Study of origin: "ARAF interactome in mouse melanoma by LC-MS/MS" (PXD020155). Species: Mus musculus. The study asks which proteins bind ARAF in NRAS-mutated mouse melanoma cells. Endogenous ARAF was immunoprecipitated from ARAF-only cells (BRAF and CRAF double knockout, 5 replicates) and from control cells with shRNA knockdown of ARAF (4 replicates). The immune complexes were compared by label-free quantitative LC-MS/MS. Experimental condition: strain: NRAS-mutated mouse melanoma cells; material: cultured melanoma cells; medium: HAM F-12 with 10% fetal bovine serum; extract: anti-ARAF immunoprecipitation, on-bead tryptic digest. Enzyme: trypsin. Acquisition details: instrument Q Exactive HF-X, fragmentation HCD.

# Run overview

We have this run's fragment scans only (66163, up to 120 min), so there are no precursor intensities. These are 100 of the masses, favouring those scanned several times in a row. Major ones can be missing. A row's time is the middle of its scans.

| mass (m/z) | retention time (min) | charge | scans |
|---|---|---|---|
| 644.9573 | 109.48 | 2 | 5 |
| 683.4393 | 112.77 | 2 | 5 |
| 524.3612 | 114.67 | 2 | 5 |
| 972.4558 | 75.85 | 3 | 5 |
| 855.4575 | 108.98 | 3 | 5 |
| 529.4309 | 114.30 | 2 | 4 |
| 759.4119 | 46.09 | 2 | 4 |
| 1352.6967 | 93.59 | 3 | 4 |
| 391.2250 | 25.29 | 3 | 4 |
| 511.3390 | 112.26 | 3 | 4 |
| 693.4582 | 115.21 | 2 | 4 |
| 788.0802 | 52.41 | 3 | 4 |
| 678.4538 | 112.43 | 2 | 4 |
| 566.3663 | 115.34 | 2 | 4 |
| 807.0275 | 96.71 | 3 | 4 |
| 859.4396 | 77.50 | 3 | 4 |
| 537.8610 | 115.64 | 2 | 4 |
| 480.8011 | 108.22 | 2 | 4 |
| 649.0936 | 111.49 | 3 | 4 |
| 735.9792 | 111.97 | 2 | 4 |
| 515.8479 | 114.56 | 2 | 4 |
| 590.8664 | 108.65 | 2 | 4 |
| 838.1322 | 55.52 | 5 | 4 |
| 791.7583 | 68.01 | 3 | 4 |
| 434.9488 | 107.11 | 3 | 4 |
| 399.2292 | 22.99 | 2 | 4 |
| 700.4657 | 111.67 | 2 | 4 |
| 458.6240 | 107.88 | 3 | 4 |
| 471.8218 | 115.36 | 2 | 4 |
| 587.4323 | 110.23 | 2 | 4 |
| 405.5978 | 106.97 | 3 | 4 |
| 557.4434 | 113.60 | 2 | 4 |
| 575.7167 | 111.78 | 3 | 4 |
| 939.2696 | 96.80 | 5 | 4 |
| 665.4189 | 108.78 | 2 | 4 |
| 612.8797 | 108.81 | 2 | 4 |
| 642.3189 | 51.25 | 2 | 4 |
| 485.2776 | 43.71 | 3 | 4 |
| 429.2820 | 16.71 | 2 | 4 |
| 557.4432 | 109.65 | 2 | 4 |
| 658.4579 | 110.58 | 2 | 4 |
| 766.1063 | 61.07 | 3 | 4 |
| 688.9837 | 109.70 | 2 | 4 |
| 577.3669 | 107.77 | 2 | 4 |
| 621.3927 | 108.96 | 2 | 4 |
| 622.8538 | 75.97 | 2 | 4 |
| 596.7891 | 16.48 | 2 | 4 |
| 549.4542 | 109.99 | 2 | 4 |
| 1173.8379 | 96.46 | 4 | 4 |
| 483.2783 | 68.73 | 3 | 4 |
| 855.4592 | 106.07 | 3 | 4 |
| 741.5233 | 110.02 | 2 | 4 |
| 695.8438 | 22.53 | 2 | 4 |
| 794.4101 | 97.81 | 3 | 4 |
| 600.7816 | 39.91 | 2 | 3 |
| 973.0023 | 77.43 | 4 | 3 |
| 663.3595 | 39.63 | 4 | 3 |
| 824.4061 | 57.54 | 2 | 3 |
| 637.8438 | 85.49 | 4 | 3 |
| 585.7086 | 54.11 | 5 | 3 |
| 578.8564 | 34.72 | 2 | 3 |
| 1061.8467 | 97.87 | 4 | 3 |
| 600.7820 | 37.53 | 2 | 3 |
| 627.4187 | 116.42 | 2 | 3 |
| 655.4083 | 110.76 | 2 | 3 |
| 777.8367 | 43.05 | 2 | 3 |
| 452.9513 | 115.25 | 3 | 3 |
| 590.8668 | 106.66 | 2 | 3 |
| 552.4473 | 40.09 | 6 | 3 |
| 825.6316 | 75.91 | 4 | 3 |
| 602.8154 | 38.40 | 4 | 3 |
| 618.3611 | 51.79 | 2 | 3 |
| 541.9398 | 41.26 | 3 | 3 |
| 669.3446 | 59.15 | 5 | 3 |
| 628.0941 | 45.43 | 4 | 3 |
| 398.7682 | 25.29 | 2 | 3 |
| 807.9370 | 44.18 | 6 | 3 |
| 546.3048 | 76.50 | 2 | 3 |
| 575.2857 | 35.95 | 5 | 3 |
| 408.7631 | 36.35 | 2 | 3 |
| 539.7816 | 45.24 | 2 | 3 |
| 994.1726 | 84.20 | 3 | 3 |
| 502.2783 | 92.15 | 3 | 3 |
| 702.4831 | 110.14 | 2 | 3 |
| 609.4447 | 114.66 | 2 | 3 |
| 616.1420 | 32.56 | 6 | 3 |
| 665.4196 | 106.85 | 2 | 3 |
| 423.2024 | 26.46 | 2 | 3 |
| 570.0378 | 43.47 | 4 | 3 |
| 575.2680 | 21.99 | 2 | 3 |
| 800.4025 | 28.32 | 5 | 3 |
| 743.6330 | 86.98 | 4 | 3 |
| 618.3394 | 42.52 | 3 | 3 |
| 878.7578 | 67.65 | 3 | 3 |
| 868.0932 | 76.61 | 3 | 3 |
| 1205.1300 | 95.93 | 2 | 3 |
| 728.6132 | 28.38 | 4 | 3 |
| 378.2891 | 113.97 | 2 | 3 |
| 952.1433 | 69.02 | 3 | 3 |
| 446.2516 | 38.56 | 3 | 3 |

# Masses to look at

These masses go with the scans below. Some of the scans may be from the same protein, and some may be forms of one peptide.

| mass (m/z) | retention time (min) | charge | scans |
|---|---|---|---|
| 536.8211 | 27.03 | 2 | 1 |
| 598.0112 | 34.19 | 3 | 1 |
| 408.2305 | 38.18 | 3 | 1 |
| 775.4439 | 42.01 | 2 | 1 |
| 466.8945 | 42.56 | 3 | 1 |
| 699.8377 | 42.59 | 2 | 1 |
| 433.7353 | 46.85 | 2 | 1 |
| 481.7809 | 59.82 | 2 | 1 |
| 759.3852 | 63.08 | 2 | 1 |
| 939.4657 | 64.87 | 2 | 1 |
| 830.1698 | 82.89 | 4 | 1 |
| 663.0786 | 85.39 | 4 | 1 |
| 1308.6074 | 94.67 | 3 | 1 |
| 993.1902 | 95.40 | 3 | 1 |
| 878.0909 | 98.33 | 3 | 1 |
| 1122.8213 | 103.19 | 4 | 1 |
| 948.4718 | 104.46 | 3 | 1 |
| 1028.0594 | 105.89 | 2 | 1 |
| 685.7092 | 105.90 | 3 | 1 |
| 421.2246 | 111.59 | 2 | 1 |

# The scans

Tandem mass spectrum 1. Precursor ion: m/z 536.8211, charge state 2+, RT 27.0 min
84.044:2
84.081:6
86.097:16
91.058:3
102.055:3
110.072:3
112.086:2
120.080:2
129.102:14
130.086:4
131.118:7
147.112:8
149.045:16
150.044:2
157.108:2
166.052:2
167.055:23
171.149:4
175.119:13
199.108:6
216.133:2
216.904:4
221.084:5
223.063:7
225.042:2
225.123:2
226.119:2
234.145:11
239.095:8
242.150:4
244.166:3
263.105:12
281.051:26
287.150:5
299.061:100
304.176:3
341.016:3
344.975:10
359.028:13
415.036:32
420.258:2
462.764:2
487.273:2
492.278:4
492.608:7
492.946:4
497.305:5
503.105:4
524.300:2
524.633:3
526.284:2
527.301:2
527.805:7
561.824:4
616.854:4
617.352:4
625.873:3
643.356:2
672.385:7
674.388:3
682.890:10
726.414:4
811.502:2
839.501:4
Annotated peaks: {"147.112": "y(1) +K", "234.145": "y(2) +S", "726.414": "b(6)", "839.501": "b(7) +I", "420.258": "b(7)(2+)", "129.102": "y(1)-18", "130.086": "y(1)-17", "216.133": "y(2)-18", "171.149": "a(2)", "811.502": "a(7)", "84.044": "E-18 immonium", "84.081": "K-17 immonium", "86.097": "L/I immonium", "102.055": "E immonium", "112.086": "R-17 immonium"}
ID: VVERELISK (90%)
Source protein: Cullin-3 (Cul3, Q9JLV5)

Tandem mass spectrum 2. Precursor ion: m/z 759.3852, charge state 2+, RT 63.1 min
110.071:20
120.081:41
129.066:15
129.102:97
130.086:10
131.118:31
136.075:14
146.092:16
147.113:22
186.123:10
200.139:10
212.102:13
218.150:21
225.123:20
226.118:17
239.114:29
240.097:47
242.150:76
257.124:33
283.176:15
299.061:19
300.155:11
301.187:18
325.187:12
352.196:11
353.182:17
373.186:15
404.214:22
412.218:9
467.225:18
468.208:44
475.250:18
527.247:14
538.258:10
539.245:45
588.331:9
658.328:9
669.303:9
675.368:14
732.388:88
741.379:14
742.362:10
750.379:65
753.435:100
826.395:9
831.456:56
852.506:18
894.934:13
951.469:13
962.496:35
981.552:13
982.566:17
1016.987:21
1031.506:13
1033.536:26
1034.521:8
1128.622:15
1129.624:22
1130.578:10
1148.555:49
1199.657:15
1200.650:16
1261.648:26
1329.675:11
Annotated peaks: {"147.113": "y(1) +K", "218.150": "y(2) +A", "404.214": "y(4) +GE", "475.250": "y(5) +A", "588.331": "y(6) +L", "675.368": "y(7) +S", "732.388": "y(8) +G", "831.456": "y(9) +V", "962.496": "y(10) +M", "1033.536": "y(11) +A", "1148.555": "y(12) +D", "1261.648": "y(13) +I", "257.124": "b(2) +QQ", "129.102": "y(1)-18", "130.086": "y(1)-17", "200.139": "y(2)-18", "239.114": "b(2)-18", "240.097": "b(2)-17", "352.196": "b(3)-18", "353.182": "b(3)-17", "467.225": "b(4)-18", "468.208": "b(4)-17", "538.258": "b(5)-18", "539.245": "b(5)-17", "669.303": "b(6)-18", "750.379": "p-18(2+)", "129.066": "internal AG", "242.150": "internal QI", "300.155": "internal IDA"}
ID: QQIDAMVGSLAGEAK (99%)
Source protein: Transcription initiation factor TFIID subunit 5 (Taf5, Q8C092)

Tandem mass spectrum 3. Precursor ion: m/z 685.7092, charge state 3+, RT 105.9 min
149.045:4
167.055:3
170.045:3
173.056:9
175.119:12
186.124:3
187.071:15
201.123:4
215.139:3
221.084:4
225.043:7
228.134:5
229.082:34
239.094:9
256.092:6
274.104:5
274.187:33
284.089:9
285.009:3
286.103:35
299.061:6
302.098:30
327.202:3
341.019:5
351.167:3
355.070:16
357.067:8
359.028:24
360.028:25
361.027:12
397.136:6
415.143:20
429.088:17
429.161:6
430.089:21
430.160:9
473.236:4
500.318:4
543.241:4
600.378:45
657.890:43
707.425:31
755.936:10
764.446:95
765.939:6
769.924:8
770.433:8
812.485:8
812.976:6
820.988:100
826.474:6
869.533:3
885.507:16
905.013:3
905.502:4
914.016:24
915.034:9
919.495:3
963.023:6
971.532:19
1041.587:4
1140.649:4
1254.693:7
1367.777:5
Annotated peaks: {"175.119": "y(1) +R", "274.187": "y(2) +V", "500.318": "y(8)(2+)", "600.378": "y(10)(2+) +SL", "657.890": "y(11)(2+) +D", "707.425": "y(12)(2+) +V", "764.446": "y(13)(2+) +N", "820.988": "y(14)(2+) +L", "885.507": "y(15)(2+) +E", "914.016": "y(16)(2+) +G", "971.532": "y(17)(2+) +D", "229.082": "b(2) +[+42.0106]-AD", "286.103": "b(3) +G", "415.143": "b(4) +E", "755.936": "y(13)-17(2+)", "905.013": "y(16)-18(2+)", "905.502": "y(16)-17(2+)", "963.023": "y(17)-17(2+)", "397.136": "b(4)-18", "173.056": "internal DG", "187.071": "internal GE", "201.123": "internal SL", "215.139": "internal IT", "228.134": "internal LN", "284.089": "internal DGE-18", "302.098": "internal DGE", "327.202": "internal LNV"}
ID: [+42.0106]-ADGELNVDSLITRLLEVR (99%)
Source protein: Serine/threonine-protein phosphatase PP1-beta catalytic subunit (Ppp1cb, P62141)

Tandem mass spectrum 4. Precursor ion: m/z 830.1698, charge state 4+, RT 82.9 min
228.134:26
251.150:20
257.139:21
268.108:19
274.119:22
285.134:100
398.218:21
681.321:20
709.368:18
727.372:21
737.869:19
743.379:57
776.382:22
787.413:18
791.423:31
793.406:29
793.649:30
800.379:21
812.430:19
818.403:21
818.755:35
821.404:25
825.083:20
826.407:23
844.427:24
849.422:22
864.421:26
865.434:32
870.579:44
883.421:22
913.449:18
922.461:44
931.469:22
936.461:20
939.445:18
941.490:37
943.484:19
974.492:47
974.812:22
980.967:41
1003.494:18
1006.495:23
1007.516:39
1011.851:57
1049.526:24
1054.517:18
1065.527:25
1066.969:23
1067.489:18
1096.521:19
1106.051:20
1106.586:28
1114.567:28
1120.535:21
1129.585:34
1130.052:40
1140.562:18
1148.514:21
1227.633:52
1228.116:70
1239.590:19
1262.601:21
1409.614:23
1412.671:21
Annotated peaks: {"791.423": "y(13)(2+)", "922.461": "y(15)(2+) +FD", "1007.516": "y(17)(2+) +GI", "1227.633": "y(21)(2+)", "818.755": "y(21)(3+)", "1011.851": "y(26)(3+)", "793.406": "y(27)(4+) +H", "285.134": "b(2) +FH", "398.218": "b(3) +L", "727.372": "b(6) +DLT", "864.421": "b(7) +H", "681.321": "b(12)(2+)", "737.869": "b(13)(2+) +I", "800.379": "b(21)(3+)", "913.449": "y(15)-18(2+)", "1120.535": "y(19)-18(2+)", "709.368": "b(6)-18", "943.484": "b(8)-18", "257.139": "a(2)"}
ID: FHLDLTHPVEDGIFDSGNFEQFLREKVK (90%)
Source protein: Ribosomal protein eL22-like 1 (Rpl22l1, Q9D7S7)

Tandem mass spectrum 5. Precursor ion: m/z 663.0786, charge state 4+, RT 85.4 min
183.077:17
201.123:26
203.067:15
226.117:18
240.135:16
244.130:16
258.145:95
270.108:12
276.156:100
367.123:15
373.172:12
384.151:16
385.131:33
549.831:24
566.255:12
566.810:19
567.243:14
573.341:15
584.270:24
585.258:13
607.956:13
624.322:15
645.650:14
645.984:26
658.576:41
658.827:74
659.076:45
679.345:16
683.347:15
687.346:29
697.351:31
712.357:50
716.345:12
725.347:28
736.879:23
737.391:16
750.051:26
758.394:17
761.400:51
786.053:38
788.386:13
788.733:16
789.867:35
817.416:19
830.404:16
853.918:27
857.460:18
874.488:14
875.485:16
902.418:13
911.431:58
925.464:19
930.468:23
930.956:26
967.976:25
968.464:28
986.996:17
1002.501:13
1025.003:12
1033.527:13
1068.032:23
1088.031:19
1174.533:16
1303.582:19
Annotated peaks: {"276.156": "y(2) +EK", "1033.527": "y(8)", "566.810": "y(9)(2+) +V", "624.322": "y(10)(2+) +D", "725.347": "y(12)(2+) +SD", "789.867": "y(13)(2+) +E", "853.918": "y(14)(2+) +K", "911.431": "y(15)(2+) +D", "607.956": "y(15)(3+)", "967.976": "y(16)(2+) +I", "645.650": "y(16)(3+)", "683.347": "y(17)(3+) +L", "1068.032": "y(18)(2+) +S", "712.357": "y(18)(3+)", "750.051": "y(19)(3+) +L", "788.386": "y(20)(3+) +D", "258.145": "y(2)-18", "373.172": "y(3)-18", "716.345": "y(12)-18(2+)", "902.418": "y(15)-18(2+)", "183.077": "b(2)-17", "270.108": "b(3)-17", "384.151": "b(4)-18", "385.131": "b(4)-17", "584.270": "b(6)-18", "585.258": "b(6)-17", "697.351": "b(7)-18", "925.464": "b(9)-18", "658.576": "p-18(4+)", "658.827": "p-17(4+)", "201.123": "internal LS", "203.067": "internal SD", "244.130": "internal DK", "645.984": "y(16)(3+) isotope", "659.076": "p-17(4+) isotope"}
ID: QASDLSLIDKESDDVLERIMDEK (99%)
Source protein: Transcription initiation factor TFIID subunit 5 (Taf5, Q8C092)

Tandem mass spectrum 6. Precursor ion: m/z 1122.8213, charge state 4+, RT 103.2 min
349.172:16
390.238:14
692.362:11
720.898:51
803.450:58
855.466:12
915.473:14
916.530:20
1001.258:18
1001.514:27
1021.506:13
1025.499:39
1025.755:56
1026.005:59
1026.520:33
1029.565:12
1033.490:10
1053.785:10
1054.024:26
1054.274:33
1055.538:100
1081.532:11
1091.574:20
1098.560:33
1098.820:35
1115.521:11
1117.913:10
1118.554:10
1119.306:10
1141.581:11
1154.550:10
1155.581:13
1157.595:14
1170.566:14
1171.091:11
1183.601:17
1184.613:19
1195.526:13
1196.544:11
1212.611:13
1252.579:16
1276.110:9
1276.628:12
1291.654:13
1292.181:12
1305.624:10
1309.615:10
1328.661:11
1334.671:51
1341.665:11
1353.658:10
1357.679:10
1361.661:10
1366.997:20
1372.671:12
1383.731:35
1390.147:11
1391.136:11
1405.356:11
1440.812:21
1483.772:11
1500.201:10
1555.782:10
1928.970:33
Annotated peaks: {"349.172": "y(3) +SDK", "1055.538": "y(9)", "1383.731": "y(12) +SLK", "692.362": "y(12)(2+)", "855.466": "y(15)(2+) +LNV", "1155.581": "y(21)(2+)", "1334.671": "y(35)(3+)", "1366.997": "y(36)(3+) +P", "1025.499": "y(36)(4+)", "390.238": "b(3) +YLL", "1033.490": "b(17)(2+)", "1154.550": "b(19)(2+) +LE", "1276.110": "b(22)(2+) +EGG", "1390.147": "b(24)(2+) +LD", "1372.671": "y(25)-18(2+)", "1081.532": "b(18)-17(2+)", "1118.554": "p-17(4+)", "1025.755": "y(36)(4+) isotope", "1026.005": "y(36)(4+) 2nd isotope"}
ID: YLLPS[+79.9663]LEKELFLAEHSDLEEGGLDLNVSLKPVSFYISDK (60%); or YLLPSLEKELFLAEHS[+79.9663]DLEEGGLDLNVSLKPVSFYISDK (10%)
Source protein: Caspase activity and apoptosis inhibitor 1 (Caap1, Q8VDY9), if the peptide is right

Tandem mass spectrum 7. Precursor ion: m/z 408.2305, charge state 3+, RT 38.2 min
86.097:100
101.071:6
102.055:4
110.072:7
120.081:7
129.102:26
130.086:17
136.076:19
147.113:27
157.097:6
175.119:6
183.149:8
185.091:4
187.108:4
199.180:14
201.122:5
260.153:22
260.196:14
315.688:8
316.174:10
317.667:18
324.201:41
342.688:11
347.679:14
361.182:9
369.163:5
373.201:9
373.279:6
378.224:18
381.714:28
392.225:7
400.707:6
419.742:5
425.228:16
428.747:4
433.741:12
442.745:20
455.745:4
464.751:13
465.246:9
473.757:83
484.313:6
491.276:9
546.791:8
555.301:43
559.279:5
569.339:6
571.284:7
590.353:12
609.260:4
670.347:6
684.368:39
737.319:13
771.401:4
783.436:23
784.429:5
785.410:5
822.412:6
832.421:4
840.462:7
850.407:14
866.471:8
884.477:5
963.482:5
Annotated peaks: {"147.113": "y(1) +K", "260.196": "y(2) +L", "373.279": "y(3) +L", "866.471": "y(7)", "433.741": "y(7)(2+)", "555.301": "y(9)(2+) +SR", "201.122": "b(2) +IS", "559.279": "b(5) +RDS", "850.407": "b(7) +YQ", "963.482": "b(8) +L", "129.102": "y(1)-18", "130.086": "y(1)-17", "484.313": "y(4)-17", "425.228": "y(7)-17(2+)", "546.791": "y(9)-17(2+)", "822.412": "a(7)", "86.097": "L/I immonium", "101.071": "Q immonium", "136.076": "Y immonium"}
ID: ISRDSYQLLK (99%)
Source protein: a variant or close relative of Transcription initiation factor TFIID subunit 5 (Taf5, Q8C092)

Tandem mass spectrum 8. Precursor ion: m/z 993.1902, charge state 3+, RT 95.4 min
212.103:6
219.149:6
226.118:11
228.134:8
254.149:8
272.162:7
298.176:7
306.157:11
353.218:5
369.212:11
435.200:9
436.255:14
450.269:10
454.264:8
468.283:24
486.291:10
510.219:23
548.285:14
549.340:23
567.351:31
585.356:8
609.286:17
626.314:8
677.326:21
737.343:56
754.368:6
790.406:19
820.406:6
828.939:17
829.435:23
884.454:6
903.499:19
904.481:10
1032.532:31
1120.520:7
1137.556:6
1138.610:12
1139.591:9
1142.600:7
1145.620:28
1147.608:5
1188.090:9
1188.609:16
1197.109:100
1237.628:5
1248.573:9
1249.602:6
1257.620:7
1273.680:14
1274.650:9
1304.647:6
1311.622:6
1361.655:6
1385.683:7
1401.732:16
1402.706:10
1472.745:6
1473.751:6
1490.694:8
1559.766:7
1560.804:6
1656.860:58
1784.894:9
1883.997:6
Annotated peaks: {"306.157": "y(2) +MR", "435.200": "y(3) +E", "548.285": "y(4) +L", "677.326": "y(5) +E", "790.406": "y(6) +L", "903.499": "y(7) +L", "1032.532": "y(8) +E", "1145.620": "y(9) +L", "1273.680": "y(10) +Q", "1401.732": "y(11) +Q", "1656.860": "y(14) +PSA", "828.939": "y(14)(2+)", "1784.894": "y(15) +Q", "1883.997": "y(16) +V", "1197.109": "y(21)(2+)", "272.162": "b(3) +VAT", "486.291": "b(5) +LT", "585.356": "b(6) +V", "820.406": "y(14)-17(2+)", "884.454": "y(15)-17(2+)", "1139.591": "y(20)-18(2+)", "1188.090": "y(21)-18(2+)", "1188.609": "y(21)-17(2+)", "1237.628": "y(22)-18(2+)", "254.149": "b(3)-18", "468.283": "b(5)-18", "567.351": "b(6)-18", "1304.647": "b(13)-17", "1559.766": "b(16)-17", "226.118": "internal QP", "228.134": "internal VQ", "298.176": "internal TVP", "510.219": "internal PPAED", "609.286": "internal PPAEDV", "829.435": "y(14)(2+) isotope"}
ID: VATLTVPPAEDVQPSAQQLELLELEMR (99%)
Source protein: Caspase activity and apoptosis inhibitor 1 (Caap1, Q8VDY9)

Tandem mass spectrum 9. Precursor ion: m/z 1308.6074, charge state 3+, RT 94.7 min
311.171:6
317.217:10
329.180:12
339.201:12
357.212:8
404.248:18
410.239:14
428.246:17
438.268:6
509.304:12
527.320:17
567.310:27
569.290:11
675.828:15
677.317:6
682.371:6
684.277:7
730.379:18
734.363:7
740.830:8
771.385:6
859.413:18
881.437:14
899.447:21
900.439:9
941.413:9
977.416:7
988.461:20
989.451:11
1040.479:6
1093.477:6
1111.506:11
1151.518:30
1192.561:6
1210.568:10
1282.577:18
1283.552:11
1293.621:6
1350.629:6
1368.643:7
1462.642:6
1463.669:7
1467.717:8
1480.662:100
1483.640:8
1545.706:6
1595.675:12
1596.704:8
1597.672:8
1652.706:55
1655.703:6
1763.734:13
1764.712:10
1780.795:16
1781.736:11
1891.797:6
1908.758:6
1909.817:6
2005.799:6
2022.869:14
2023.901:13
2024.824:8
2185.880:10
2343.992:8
Annotated peaks: {"317.217": "y(3) +GLK", "404.248": "y(4) +S", "567.310": "y(5) +Y", "730.379": "y(6) +Y", "859.413": "y(7) +E", "988.461": "y(8) +E", "1151.518": "y(9) +Y", "1282.577": "y(10) +M", "1480.662": "y(12) +PT", "740.830": "y(12)(2+)", "1595.675": "y(13) +D", "1652.706": "y(14) +G", "1780.795": "y(15) +Q", "2022.869": "y(17) +NQ", "1093.477": "y(18)(2+) +Y", "2343.992": "y(20) +SA", "357.212": "b(4)", "428.246": "b(5) +A", "527.320": "b(6) +V", "771.385": "b(8) +ED", "899.447": "b(9) +Q", "1111.506": "b(11) +PD", "1210.568": "b(12) +V", "1368.643": "b(14) +SA", "1467.717": "b(15) +V", "1462.642": "y(12)-18", "1463.669": "y(12)-17", "1763.734": "y(15)-17", "1891.797": "y(16)-17", "2005.799": "y(17)-17", "339.201": "b(4)-18", "410.239": "b(5)-18", "509.304": "b(6)-18", "881.437": "b(9)-18", "1192.561": "b(12)-18", "1350.629": "b(14)-18", "329.180": "internal ASVA", "569.290": "internal PDVSAV"}
ID: VASVAVEDQPDVSAVLSAYNQQGDPTMYEEYYSGLK (99%)
Source protein: Transcription initiation factor TFIID subunit 5 (Taf5, Q8C092)

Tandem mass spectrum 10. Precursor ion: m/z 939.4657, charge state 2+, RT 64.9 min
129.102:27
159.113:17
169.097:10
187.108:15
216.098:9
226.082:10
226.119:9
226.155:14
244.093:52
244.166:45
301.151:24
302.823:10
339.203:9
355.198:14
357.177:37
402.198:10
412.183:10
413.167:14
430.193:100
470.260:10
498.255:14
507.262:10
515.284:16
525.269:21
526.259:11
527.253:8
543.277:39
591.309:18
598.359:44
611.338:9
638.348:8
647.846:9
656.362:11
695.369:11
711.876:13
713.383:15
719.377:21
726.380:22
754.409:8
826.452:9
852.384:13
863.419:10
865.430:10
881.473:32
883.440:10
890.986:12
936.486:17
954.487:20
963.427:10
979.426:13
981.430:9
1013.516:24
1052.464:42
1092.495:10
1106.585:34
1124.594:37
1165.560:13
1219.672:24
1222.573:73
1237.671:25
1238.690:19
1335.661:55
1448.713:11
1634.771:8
Annotated peaks: {"244.166": "y(2) +PK", "598.359": "y(5) +PKE", "852.384": "y(7) +SS[+79.9663]", "981.430": "y(8) +E", "1052.464": "y(9) +A", "1165.560": "y(10) +L", "1222.573": "y(11) +G", "1335.661": "y(12) +L", "187.108": "b(2) +SV", "301.151": "b(3) +N", "430.193": "b(4) +E", "543.277": "b(5) +I", "656.362": "b(6) +L", "713.383": "b(7) +G", "1634.771": "b(15)", "129.102": "y(1)-18", "226.155": "y(2)-18", "355.198": "y(3)-18", "754.409": "y(7)-98", "963.427": "y(8)-18", "954.487": "y(9)-98", "1124.594": "y(11)-98", "1237.671": "y(12)-98", "169.097": "b(2)-18", "412.183": "b(4)-18", "413.167": "b(4)-17", "525.269": "b(5)-18", "638.348": "b(6)-18", "695.369": "b(7)-18", "159.113": "a(2)", "402.198": "a(4)", "515.284": "a(5)", "216.098": "internal NE-28", "226.082": "internal NE-18", "244.093": "internal NE", "357.177": "internal NEI", "470.260": "internal NEIL"}
ID: SVNEILGLAESS[+79.9663]PKEPK (90%); or SVNEILGLAES[+79.9663]SPKEPK (5%)
Source protein: Caspase activity and apoptosis inhibitor 1 (Caap1, Q8VDY9)

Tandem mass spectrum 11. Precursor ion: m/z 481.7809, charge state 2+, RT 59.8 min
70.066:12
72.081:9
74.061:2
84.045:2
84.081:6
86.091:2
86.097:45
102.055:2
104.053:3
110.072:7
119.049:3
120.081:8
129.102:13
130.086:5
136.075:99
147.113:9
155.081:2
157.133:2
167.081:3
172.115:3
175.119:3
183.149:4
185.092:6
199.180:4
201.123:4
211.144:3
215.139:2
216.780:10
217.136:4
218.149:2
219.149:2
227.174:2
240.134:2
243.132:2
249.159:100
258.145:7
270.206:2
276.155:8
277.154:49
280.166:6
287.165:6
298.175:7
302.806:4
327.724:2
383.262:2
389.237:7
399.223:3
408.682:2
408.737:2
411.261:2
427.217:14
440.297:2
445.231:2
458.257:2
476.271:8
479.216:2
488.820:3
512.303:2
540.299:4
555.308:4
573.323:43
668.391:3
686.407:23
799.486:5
Annotated peaks: {"147.113": "y(1) +K", "276.155": "y(2) +E", "389.237": "y(3) +L", "476.271": "y(4) +S", "573.323": "y(5) +P", "287.165": "y(5)(2+)", "686.407": "y(6) +L", "799.486": "y(7) +L", "277.154": "b(2) +YL", "129.102": "y(1)-18", "130.086": "y(1)-17", "258.145": "y(2)-18", "458.257": "y(4)-18", "555.308": "y(5)-18", "668.391": "y(6)-18", "249.159": "a(2)", "167.081": "internal PS-18", "183.149": "internal LP-28", "185.092": "internal PS", "199.180": "internal LL-28", "201.123": "internal SL", "211.144": "internal LP", "215.139": "internal LE-28", "227.174": "internal LL", "243.132": "internal LE", "280.166": "internal LPS-18", "298.175": "internal LPS", "411.261": "internal LLPS", "427.217": "internal PSLE", "70.066": "P immonium", "84.045": "E-18 immonium", "84.081": "K-17 immonium", "86.097": "L/I immonium", "102.055": "E immonium", "136.075": "Y immonium"}
ID: YLLPSLEK (99%)
Source protein: Caspase activity and apoptosis inhibitor 1 (Caap1, Q8VDY9)

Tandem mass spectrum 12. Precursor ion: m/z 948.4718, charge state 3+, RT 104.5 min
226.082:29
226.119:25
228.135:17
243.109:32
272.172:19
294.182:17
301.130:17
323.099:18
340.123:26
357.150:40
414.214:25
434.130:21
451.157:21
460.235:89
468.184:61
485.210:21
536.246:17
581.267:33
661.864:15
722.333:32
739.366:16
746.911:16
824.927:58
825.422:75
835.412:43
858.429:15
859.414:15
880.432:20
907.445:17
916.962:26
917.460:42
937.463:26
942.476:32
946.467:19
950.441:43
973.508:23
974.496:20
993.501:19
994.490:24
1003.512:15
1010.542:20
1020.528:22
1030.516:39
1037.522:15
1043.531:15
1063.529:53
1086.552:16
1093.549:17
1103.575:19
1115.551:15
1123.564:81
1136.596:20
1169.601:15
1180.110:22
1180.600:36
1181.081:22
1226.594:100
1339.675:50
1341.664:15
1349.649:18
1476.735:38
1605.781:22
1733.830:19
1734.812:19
Annotated peaks: {"272.172": "y(2) +PR", "460.235": "y(4) +GM", "722.333": "y(6) +FD", "835.412": "y(7) +I", "950.441": "y(8) +D", "1063.529": "y(9) +I", "1226.594": "y(10) +Y", "1339.675": "y(11) +L", "1476.735": "y(12) +H", "1605.781": "y(13) +E", "1733.830": "y(14) +Q", "916.962": "y(15)(2+) +V", "973.508": "y(16)(2+) +I", "1030.516": "y(17)(2+) +N", "1123.564": "y(18)(2+) +W", "1180.110": "y(19)(2+) +I", "243.109": "b(2) +QN", "357.150": "b(3) +N", "485.210": "b(4) +Q", "858.429": "y(14)-18(2+)", "226.082": "b(2)-17", "340.123": "b(3)-17", "468.184": "b(4)-17", "581.267": "b(5)-17", "993.501": "b(8)-18", "994.490": "b(8)-17", "1093.549": "b(9)-17", "1349.649": "b(11)-18", "942.476": "p-18(3+)", "228.135": "internal NI", "301.130": "internal WN", "414.214": "internal IWN", "917.460": "y(15)(2+) isotope"}
ID: QNNQIWNIVQEHLYIDIFDGMPR (99%)
Source protein: Transcription initiation factor TFIID subunit 5 (Taf5, Q8C092)

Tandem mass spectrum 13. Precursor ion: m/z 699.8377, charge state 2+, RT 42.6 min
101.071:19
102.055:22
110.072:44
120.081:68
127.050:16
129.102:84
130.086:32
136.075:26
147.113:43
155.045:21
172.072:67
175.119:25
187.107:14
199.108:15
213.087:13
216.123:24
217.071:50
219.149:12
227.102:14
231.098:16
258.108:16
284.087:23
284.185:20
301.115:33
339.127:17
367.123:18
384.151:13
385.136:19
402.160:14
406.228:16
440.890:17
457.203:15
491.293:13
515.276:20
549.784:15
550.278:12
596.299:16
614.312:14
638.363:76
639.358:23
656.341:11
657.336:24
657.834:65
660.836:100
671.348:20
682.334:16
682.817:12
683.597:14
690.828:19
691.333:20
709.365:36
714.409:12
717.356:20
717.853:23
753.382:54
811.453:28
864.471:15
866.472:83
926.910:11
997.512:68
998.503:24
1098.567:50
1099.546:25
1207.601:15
Annotated peaks: {"147.113": "y(1) +K", "491.293": "y(4) +RTS", "638.363": "y(5) +F", "753.382": "y(6) +D", "866.472": "y(7) +L", "997.512": "y(8) +M", "1098.567": "y(9) +T", "549.784": "y(9)(2+)", "172.072": "b(2) +GN", "301.115": "b(3) +E", "402.160": "b(4) +T", "129.102": "y(1)-18", "130.086": "y(1)-17", "155.045": "b(2)-17", "284.087": "b(3)-17", "384.151": "b(4)-18", "385.136": "b(4)-17", "690.828": "p-18(2+)", "213.087": "internal ET-18", "231.098": "internal ET", "102.055": "E immonium", "120.081": "F immonium", "691.333": "p-18(2+) isotope"}
ID: GNETMLDFRTSK (99%)
Source protein: Transcription initiation factor TFIID subunit 5 (Taf5, Q8C092)

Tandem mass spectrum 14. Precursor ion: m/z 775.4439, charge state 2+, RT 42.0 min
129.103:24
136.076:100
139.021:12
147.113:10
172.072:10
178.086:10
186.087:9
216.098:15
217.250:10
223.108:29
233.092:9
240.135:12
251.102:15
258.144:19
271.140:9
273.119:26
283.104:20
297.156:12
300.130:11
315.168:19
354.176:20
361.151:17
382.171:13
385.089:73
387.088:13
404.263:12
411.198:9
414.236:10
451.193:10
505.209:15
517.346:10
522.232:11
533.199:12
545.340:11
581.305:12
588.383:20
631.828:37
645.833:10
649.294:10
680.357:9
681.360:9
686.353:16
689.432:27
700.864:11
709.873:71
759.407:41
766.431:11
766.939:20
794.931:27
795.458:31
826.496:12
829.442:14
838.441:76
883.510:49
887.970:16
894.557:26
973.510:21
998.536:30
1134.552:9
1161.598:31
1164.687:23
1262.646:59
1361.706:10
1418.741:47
Annotated peaks: {"147.113": "y(1) +K", "545.340": "y(4) +ERL", "894.557": "y(7) +VHI", "1164.687": "y(10) +GNV", "273.119": "b(3) +TGN", "129.103": "y(1)-18", "766.431": "p-18(2+)"}
ID: TGNLGNVVHIERLK (90%)
Source protein: Ribosomal protein eL22-like 1 (Rpl22l1, Q9D7S7)

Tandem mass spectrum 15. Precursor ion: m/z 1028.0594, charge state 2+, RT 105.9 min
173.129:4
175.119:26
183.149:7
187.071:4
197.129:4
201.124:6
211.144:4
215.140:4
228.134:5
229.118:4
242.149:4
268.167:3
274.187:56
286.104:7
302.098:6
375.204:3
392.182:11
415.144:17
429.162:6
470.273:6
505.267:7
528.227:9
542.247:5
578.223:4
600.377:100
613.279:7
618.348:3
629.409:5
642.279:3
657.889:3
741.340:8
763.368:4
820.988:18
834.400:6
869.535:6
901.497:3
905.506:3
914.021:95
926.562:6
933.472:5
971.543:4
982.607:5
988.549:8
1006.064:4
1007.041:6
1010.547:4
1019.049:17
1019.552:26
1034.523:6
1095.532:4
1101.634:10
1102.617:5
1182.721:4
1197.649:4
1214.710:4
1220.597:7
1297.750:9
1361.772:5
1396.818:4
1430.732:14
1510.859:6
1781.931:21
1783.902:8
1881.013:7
Same neutral mass as scan 3, at another charge and at about the same time. The peaks in common include scan 3's b(4), y(1), y(2), y(10)(2+), y(11)(2+), y(14)(2+), y(16)(2+) and y(17)(2+).
Annotated peaks: {"175.119": "y(1) +R", "274.187": "y(2) +V", "629.409": "y(5) +LLE", "600.377": "y(10)(2+)", "657.889": "y(11)(2+) +D", "820.988": "y(14)(2+) +LNV", "914.021": "y(16)(2+) +GE", "971.543": "y(17)(2+) +D", "286.104": "b(3) +[+42.0106]-ADG", "415.144": "b(4) +E", "528.227": "b(5) +L", "642.279": "b(6) +N", "741.340": "b(7) +V", "1781.931": "b(16)", "1881.013": "b(17) +V", "869.535": "y(7)-17", "982.607": "y(8)-17", "1182.721": "y(10)-17", "1297.750": "y(11)-17", "1396.818": "y(12)-17", "1510.859": "y(13)-17", "905.506": "y(16)-17(2+)", "1019.049": "p-18(2+)", "1019.552": "p-17(2+)", "173.129": "internal SL-28", "187.071": "internal GE", "197.129": "internal IT-18", "201.124": "internal SL", "215.140": "internal IT", "228.134": "internal LN", "229.118": "internal EV", "302.098": "internal DGE"}
ID: [+42.0106]-ADGELNVDSLITRLLEVR (99%)
Source protein: Serine/threonine-protein phosphatase PP1-beta catalytic subunit (Ppp1cb, P62141)

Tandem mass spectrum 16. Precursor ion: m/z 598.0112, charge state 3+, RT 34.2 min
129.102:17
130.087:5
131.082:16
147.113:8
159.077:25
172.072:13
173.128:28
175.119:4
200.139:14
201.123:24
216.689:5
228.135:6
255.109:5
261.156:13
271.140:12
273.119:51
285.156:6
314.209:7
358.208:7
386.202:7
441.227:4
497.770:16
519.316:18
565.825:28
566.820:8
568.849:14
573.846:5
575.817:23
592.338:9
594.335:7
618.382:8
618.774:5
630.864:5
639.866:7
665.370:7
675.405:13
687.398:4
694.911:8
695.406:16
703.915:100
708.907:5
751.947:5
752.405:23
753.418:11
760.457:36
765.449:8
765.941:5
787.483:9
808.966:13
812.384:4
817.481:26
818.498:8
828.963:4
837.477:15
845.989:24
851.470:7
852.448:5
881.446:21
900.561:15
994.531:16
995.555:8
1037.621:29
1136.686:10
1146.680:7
Against scan 14, the neutral mass is about 242.14 Da heavier. The peaks in common include scan 14's b(3) and y(1). Shifted by that mass: that scan's y(4) to 787.483 (y(6) here), y(7) to 1136.686 (y(9) here).
Annotated peaks: {"147.113": "y(1) +K", "261.156": "y(2) +N", "131.082": "y(2)(2+)", "787.483": "y(6)", "900.561": "y(7) +I", "1037.621": "y(8) +H", "519.316": "y(8)(2+)", "1136.686": "y(9) +V", "568.849": "y(9)(2+)", "618.382": "y(10)(2+) +V", "675.405": "y(11)(2+) +N", "703.915": "y(12)(2+) +G", "760.457": "y(13)(2+) +L", "817.481": "y(14)(2+) +N", "845.989": "y(15)(2+) +G", "159.077": "b(2) +TG", "273.119": "b(3) +N", "386.202": "b(4) +L", "129.102": "y(1)-18", "130.087": "y(1)-17", "694.911": "y(12)-18(2+)", "695.406": "y(12)-17(2+)", "751.947": "y(13)-17(2+)", "808.966": "y(14)-17(2+)", "837.477": "y(15)-17(2+)", "255.109": "b(3)-18", "358.208": "a(4)", "592.338": "p-17(3+)", "172.072": "internal GN", "200.139": "internal NL-28", "228.135": "internal NL", "271.140": "internal GNV", "285.156": "internal GNL"}
ID: TGNLGNVVHIERLKNK (99%)
Source protein: Ribosomal protein eL22-like 1 (Rpl22l1, Q9D7S7)
Further peaks fit a co-eluting peptide: SLLESAYQRK [z=2] - b(2) 201.123, b(3) 314.209, y(4) 594.335, y(5) 665.370, y(6) 752.405, y(7) 881.446, y(8) 994.531

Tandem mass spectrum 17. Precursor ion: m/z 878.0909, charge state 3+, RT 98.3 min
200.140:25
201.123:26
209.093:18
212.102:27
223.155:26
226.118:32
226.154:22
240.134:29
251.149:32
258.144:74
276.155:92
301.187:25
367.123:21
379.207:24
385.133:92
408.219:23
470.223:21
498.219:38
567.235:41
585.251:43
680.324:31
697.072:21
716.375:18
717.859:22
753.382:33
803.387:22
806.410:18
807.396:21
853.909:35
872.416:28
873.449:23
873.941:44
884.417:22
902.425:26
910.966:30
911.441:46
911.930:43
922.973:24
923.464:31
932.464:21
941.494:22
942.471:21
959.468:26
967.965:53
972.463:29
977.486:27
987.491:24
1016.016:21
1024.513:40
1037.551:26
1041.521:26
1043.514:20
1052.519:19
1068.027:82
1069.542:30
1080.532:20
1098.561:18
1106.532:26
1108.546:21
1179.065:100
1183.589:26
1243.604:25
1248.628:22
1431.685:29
Compared with scan 5, the neutral mass is about 17.03 Da lighter. Shared peaks include scan 5's y(2), y(14)(2+), y(15)(2+), y(16)(2+) and y(18)(2+).
Annotated peaks: {"276.155": "y(2) +EK", "853.909": "y(14)(2+)", "911.441": "y(15)(2+) +D", "967.965": "y(16)(2+) +I", "1024.513": "y(17)(2+) +L", "1068.027": "y(18)(2+) +S", "385.133": "b(4)", "498.219": "b(5) +L", "585.251": "b(6) +S", "1183.589": "b(11)", "1179.065": "b(21)(2+)", "1243.604": "b(22)(2+) +E", "258.144": "y(2)-18", "902.425": "y(7)-18", "1431.685": "y(12)-18", "959.468": "y(16)-17(2+)", "1016.016": "y(17)-17(2+)", "367.123": "b(4)-18", "567.235": "b(6)-18", "680.324": "b(7)-18", "470.223": "a(5)", "872.416": "p-17(3+)", "201.123": "internal LS"}
ID: [-17.0265]-QASDLSLIDKESDDVLERIMDEK (90%)
Source protein: Transcription initiation factor TFIID subunit 5 (Taf5, Q8C092)

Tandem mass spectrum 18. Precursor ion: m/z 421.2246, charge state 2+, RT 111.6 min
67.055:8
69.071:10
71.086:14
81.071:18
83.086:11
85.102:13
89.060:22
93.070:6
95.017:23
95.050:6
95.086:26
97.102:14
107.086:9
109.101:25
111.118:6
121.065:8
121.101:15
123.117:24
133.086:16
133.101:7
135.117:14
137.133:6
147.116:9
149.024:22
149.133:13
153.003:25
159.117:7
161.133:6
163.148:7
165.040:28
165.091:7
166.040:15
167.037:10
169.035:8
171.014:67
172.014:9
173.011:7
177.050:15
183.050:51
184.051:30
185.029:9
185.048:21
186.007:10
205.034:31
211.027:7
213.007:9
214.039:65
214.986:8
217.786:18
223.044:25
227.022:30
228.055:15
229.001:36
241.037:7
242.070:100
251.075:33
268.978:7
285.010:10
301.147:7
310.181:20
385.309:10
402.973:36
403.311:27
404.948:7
Annotated peaks: none
ID: no confident match

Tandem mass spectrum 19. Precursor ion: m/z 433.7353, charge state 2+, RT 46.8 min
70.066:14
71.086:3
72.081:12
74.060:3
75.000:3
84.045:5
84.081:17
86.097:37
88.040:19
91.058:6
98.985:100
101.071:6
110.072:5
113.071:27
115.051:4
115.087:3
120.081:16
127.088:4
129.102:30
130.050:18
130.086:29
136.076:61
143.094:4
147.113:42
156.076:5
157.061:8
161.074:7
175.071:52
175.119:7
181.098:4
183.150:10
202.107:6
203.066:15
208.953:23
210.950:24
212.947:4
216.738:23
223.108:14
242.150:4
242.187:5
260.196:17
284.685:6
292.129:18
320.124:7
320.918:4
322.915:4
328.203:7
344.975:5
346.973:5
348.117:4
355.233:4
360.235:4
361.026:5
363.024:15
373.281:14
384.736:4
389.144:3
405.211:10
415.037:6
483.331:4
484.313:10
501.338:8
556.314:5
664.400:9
Against scan 7, the neutral mass is about 356.21 Da lighter. Shared peaks include that scan's y(1), y(2) and y(3). Shifted by that mass: that scan's b(5) to 203.066 (b(2) here).
Annotated peaks: {"147.113": "y(1) +K", "260.196": "y(2) +L", "373.281": "y(3) +L", "501.338": "y(4) +Q", "664.400": "y(5) +Y", "203.066": "b(2) +DS", "129.102": "y(1)-18", "130.086": "y(1)-17", "242.187": "y(2)-18", "483.331": "y(4)-18", "484.313": "y(4)-17", "348.117": "b(3)-18", "88.040": "a(1)", "175.071": "a(2)", "355.233": "internal QLL", "405.211": "internal YQL", "84.045": "Q-17 immonium", "84.081": "K-17 immonium", "86.097": "L/I immonium", "101.071": "Q immonium", "136.076": "Y immonium"}
ID: DSYQLLK (99%)
Source protein: Transcription initiation factor TFIID subunit 5 (Taf5, Q8C092)

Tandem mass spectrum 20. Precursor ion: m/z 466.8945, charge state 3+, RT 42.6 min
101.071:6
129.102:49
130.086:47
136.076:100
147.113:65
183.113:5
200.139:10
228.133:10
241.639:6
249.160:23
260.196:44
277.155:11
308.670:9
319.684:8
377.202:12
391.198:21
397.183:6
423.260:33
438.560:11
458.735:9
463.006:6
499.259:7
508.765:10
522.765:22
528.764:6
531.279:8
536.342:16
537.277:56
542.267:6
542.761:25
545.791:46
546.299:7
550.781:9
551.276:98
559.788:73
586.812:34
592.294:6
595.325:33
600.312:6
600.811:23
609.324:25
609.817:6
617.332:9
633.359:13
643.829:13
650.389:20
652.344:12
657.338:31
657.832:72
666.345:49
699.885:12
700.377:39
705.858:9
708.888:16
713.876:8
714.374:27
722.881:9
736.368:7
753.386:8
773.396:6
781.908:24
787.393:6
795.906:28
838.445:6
Annotated peaks: {"147.113": "y(1) +K", "319.684": "y(5)(2+)", "753.386": "y(6) +D", "377.202": "y(6)(2+)", "499.259": "y(8)(2+) +ML", "129.102": "y(1)-18", "130.086": "y(1)-17", "736.368": "y(6)-17"}
ID: GNETMLDFRTSK (90%)
Source protein: Transcription initiation factor TFIID subunit 5 (Taf5, Q8C092)

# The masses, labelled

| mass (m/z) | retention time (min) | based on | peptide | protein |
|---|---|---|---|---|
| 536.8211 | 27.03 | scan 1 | VVERELISK | Cul3 |
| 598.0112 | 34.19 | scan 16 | TGNLGNVVHIERLKNK | Rpl22l1 |
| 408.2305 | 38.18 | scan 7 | ISRDSYQLLK | a variant or close relative of Taf5 |
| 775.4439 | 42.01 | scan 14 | TGNLGNVVHIERLK | Rpl22l1 |
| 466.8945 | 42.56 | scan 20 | GNETMLDFRTSK | Taf5 |
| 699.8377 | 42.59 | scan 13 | GNETMLDFRTSK | Taf5 |
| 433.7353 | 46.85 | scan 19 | DSYQLLK | Taf5 |
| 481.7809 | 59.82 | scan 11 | YLLPSLEK | Caap1 |
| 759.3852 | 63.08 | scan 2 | QQIDAMVGSLAGEAK | Taf5 |
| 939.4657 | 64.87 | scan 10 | SVNEILGLAESS[+79.9663]PKEPK (site uncertain) | Caap1 |
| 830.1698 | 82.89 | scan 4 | FHLDLTHPVEDGIFDSGNFEQFLREKVK | Rpl22l1 |
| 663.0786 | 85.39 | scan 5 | QASDLSLIDKESDDVLERIMDEK | Taf5 |
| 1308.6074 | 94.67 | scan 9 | VASVAVEDQPDVSAVLSAYNQQGDPTMYEEYYSGLK | Taf5 |
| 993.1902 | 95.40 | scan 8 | VATLTVPPAEDVQPSAQQLELLELEMR | Caap1 |
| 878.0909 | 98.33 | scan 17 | [-17.0265]-QASDLSLIDKESDDVLERIMDEK | Taf5 |
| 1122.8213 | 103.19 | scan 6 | YLLPS[+79.9663]LEKELFLAEHSDLEEGGLDLNVSLKPVSFYISDK (uncertain) | Caap1, if the peptide is right |
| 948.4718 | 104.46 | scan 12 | QNNQIWNIVQEHLYIDIFDGMPR | Taf5 |
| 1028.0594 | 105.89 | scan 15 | [+42.0106]-ADGELNVDSLITRLLEVR | Ppp1cb |
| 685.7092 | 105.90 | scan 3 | [+42.0106]-ADGELNVDSLITRLLEVR | Ppp1cb |
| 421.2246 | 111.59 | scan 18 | no label | - |

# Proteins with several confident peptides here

- Scans 2, 5, 7, 9, 12, 13, 17, 19 and 20: 7 peptides of Transcription initiation factor TFIID subunit 5 (Taf5, Q8C092) or of its close relatives.
- Scans 4, 14 and 16: 3 peptides of Ribosomal protein eL22-like 1 (Rpl22l1, Q9D7S7). These scans cover residues 16-43 and 48-63 of its 122 residues.
- Scans 8, 10 and 11: 3 peptides of Caspase activity and apoptosis inhibitor 1 (Caap1, Q8VDY9). These scans cover residues 85-92 and 296-339 of its 356 residues. Scan 6 may belong here too.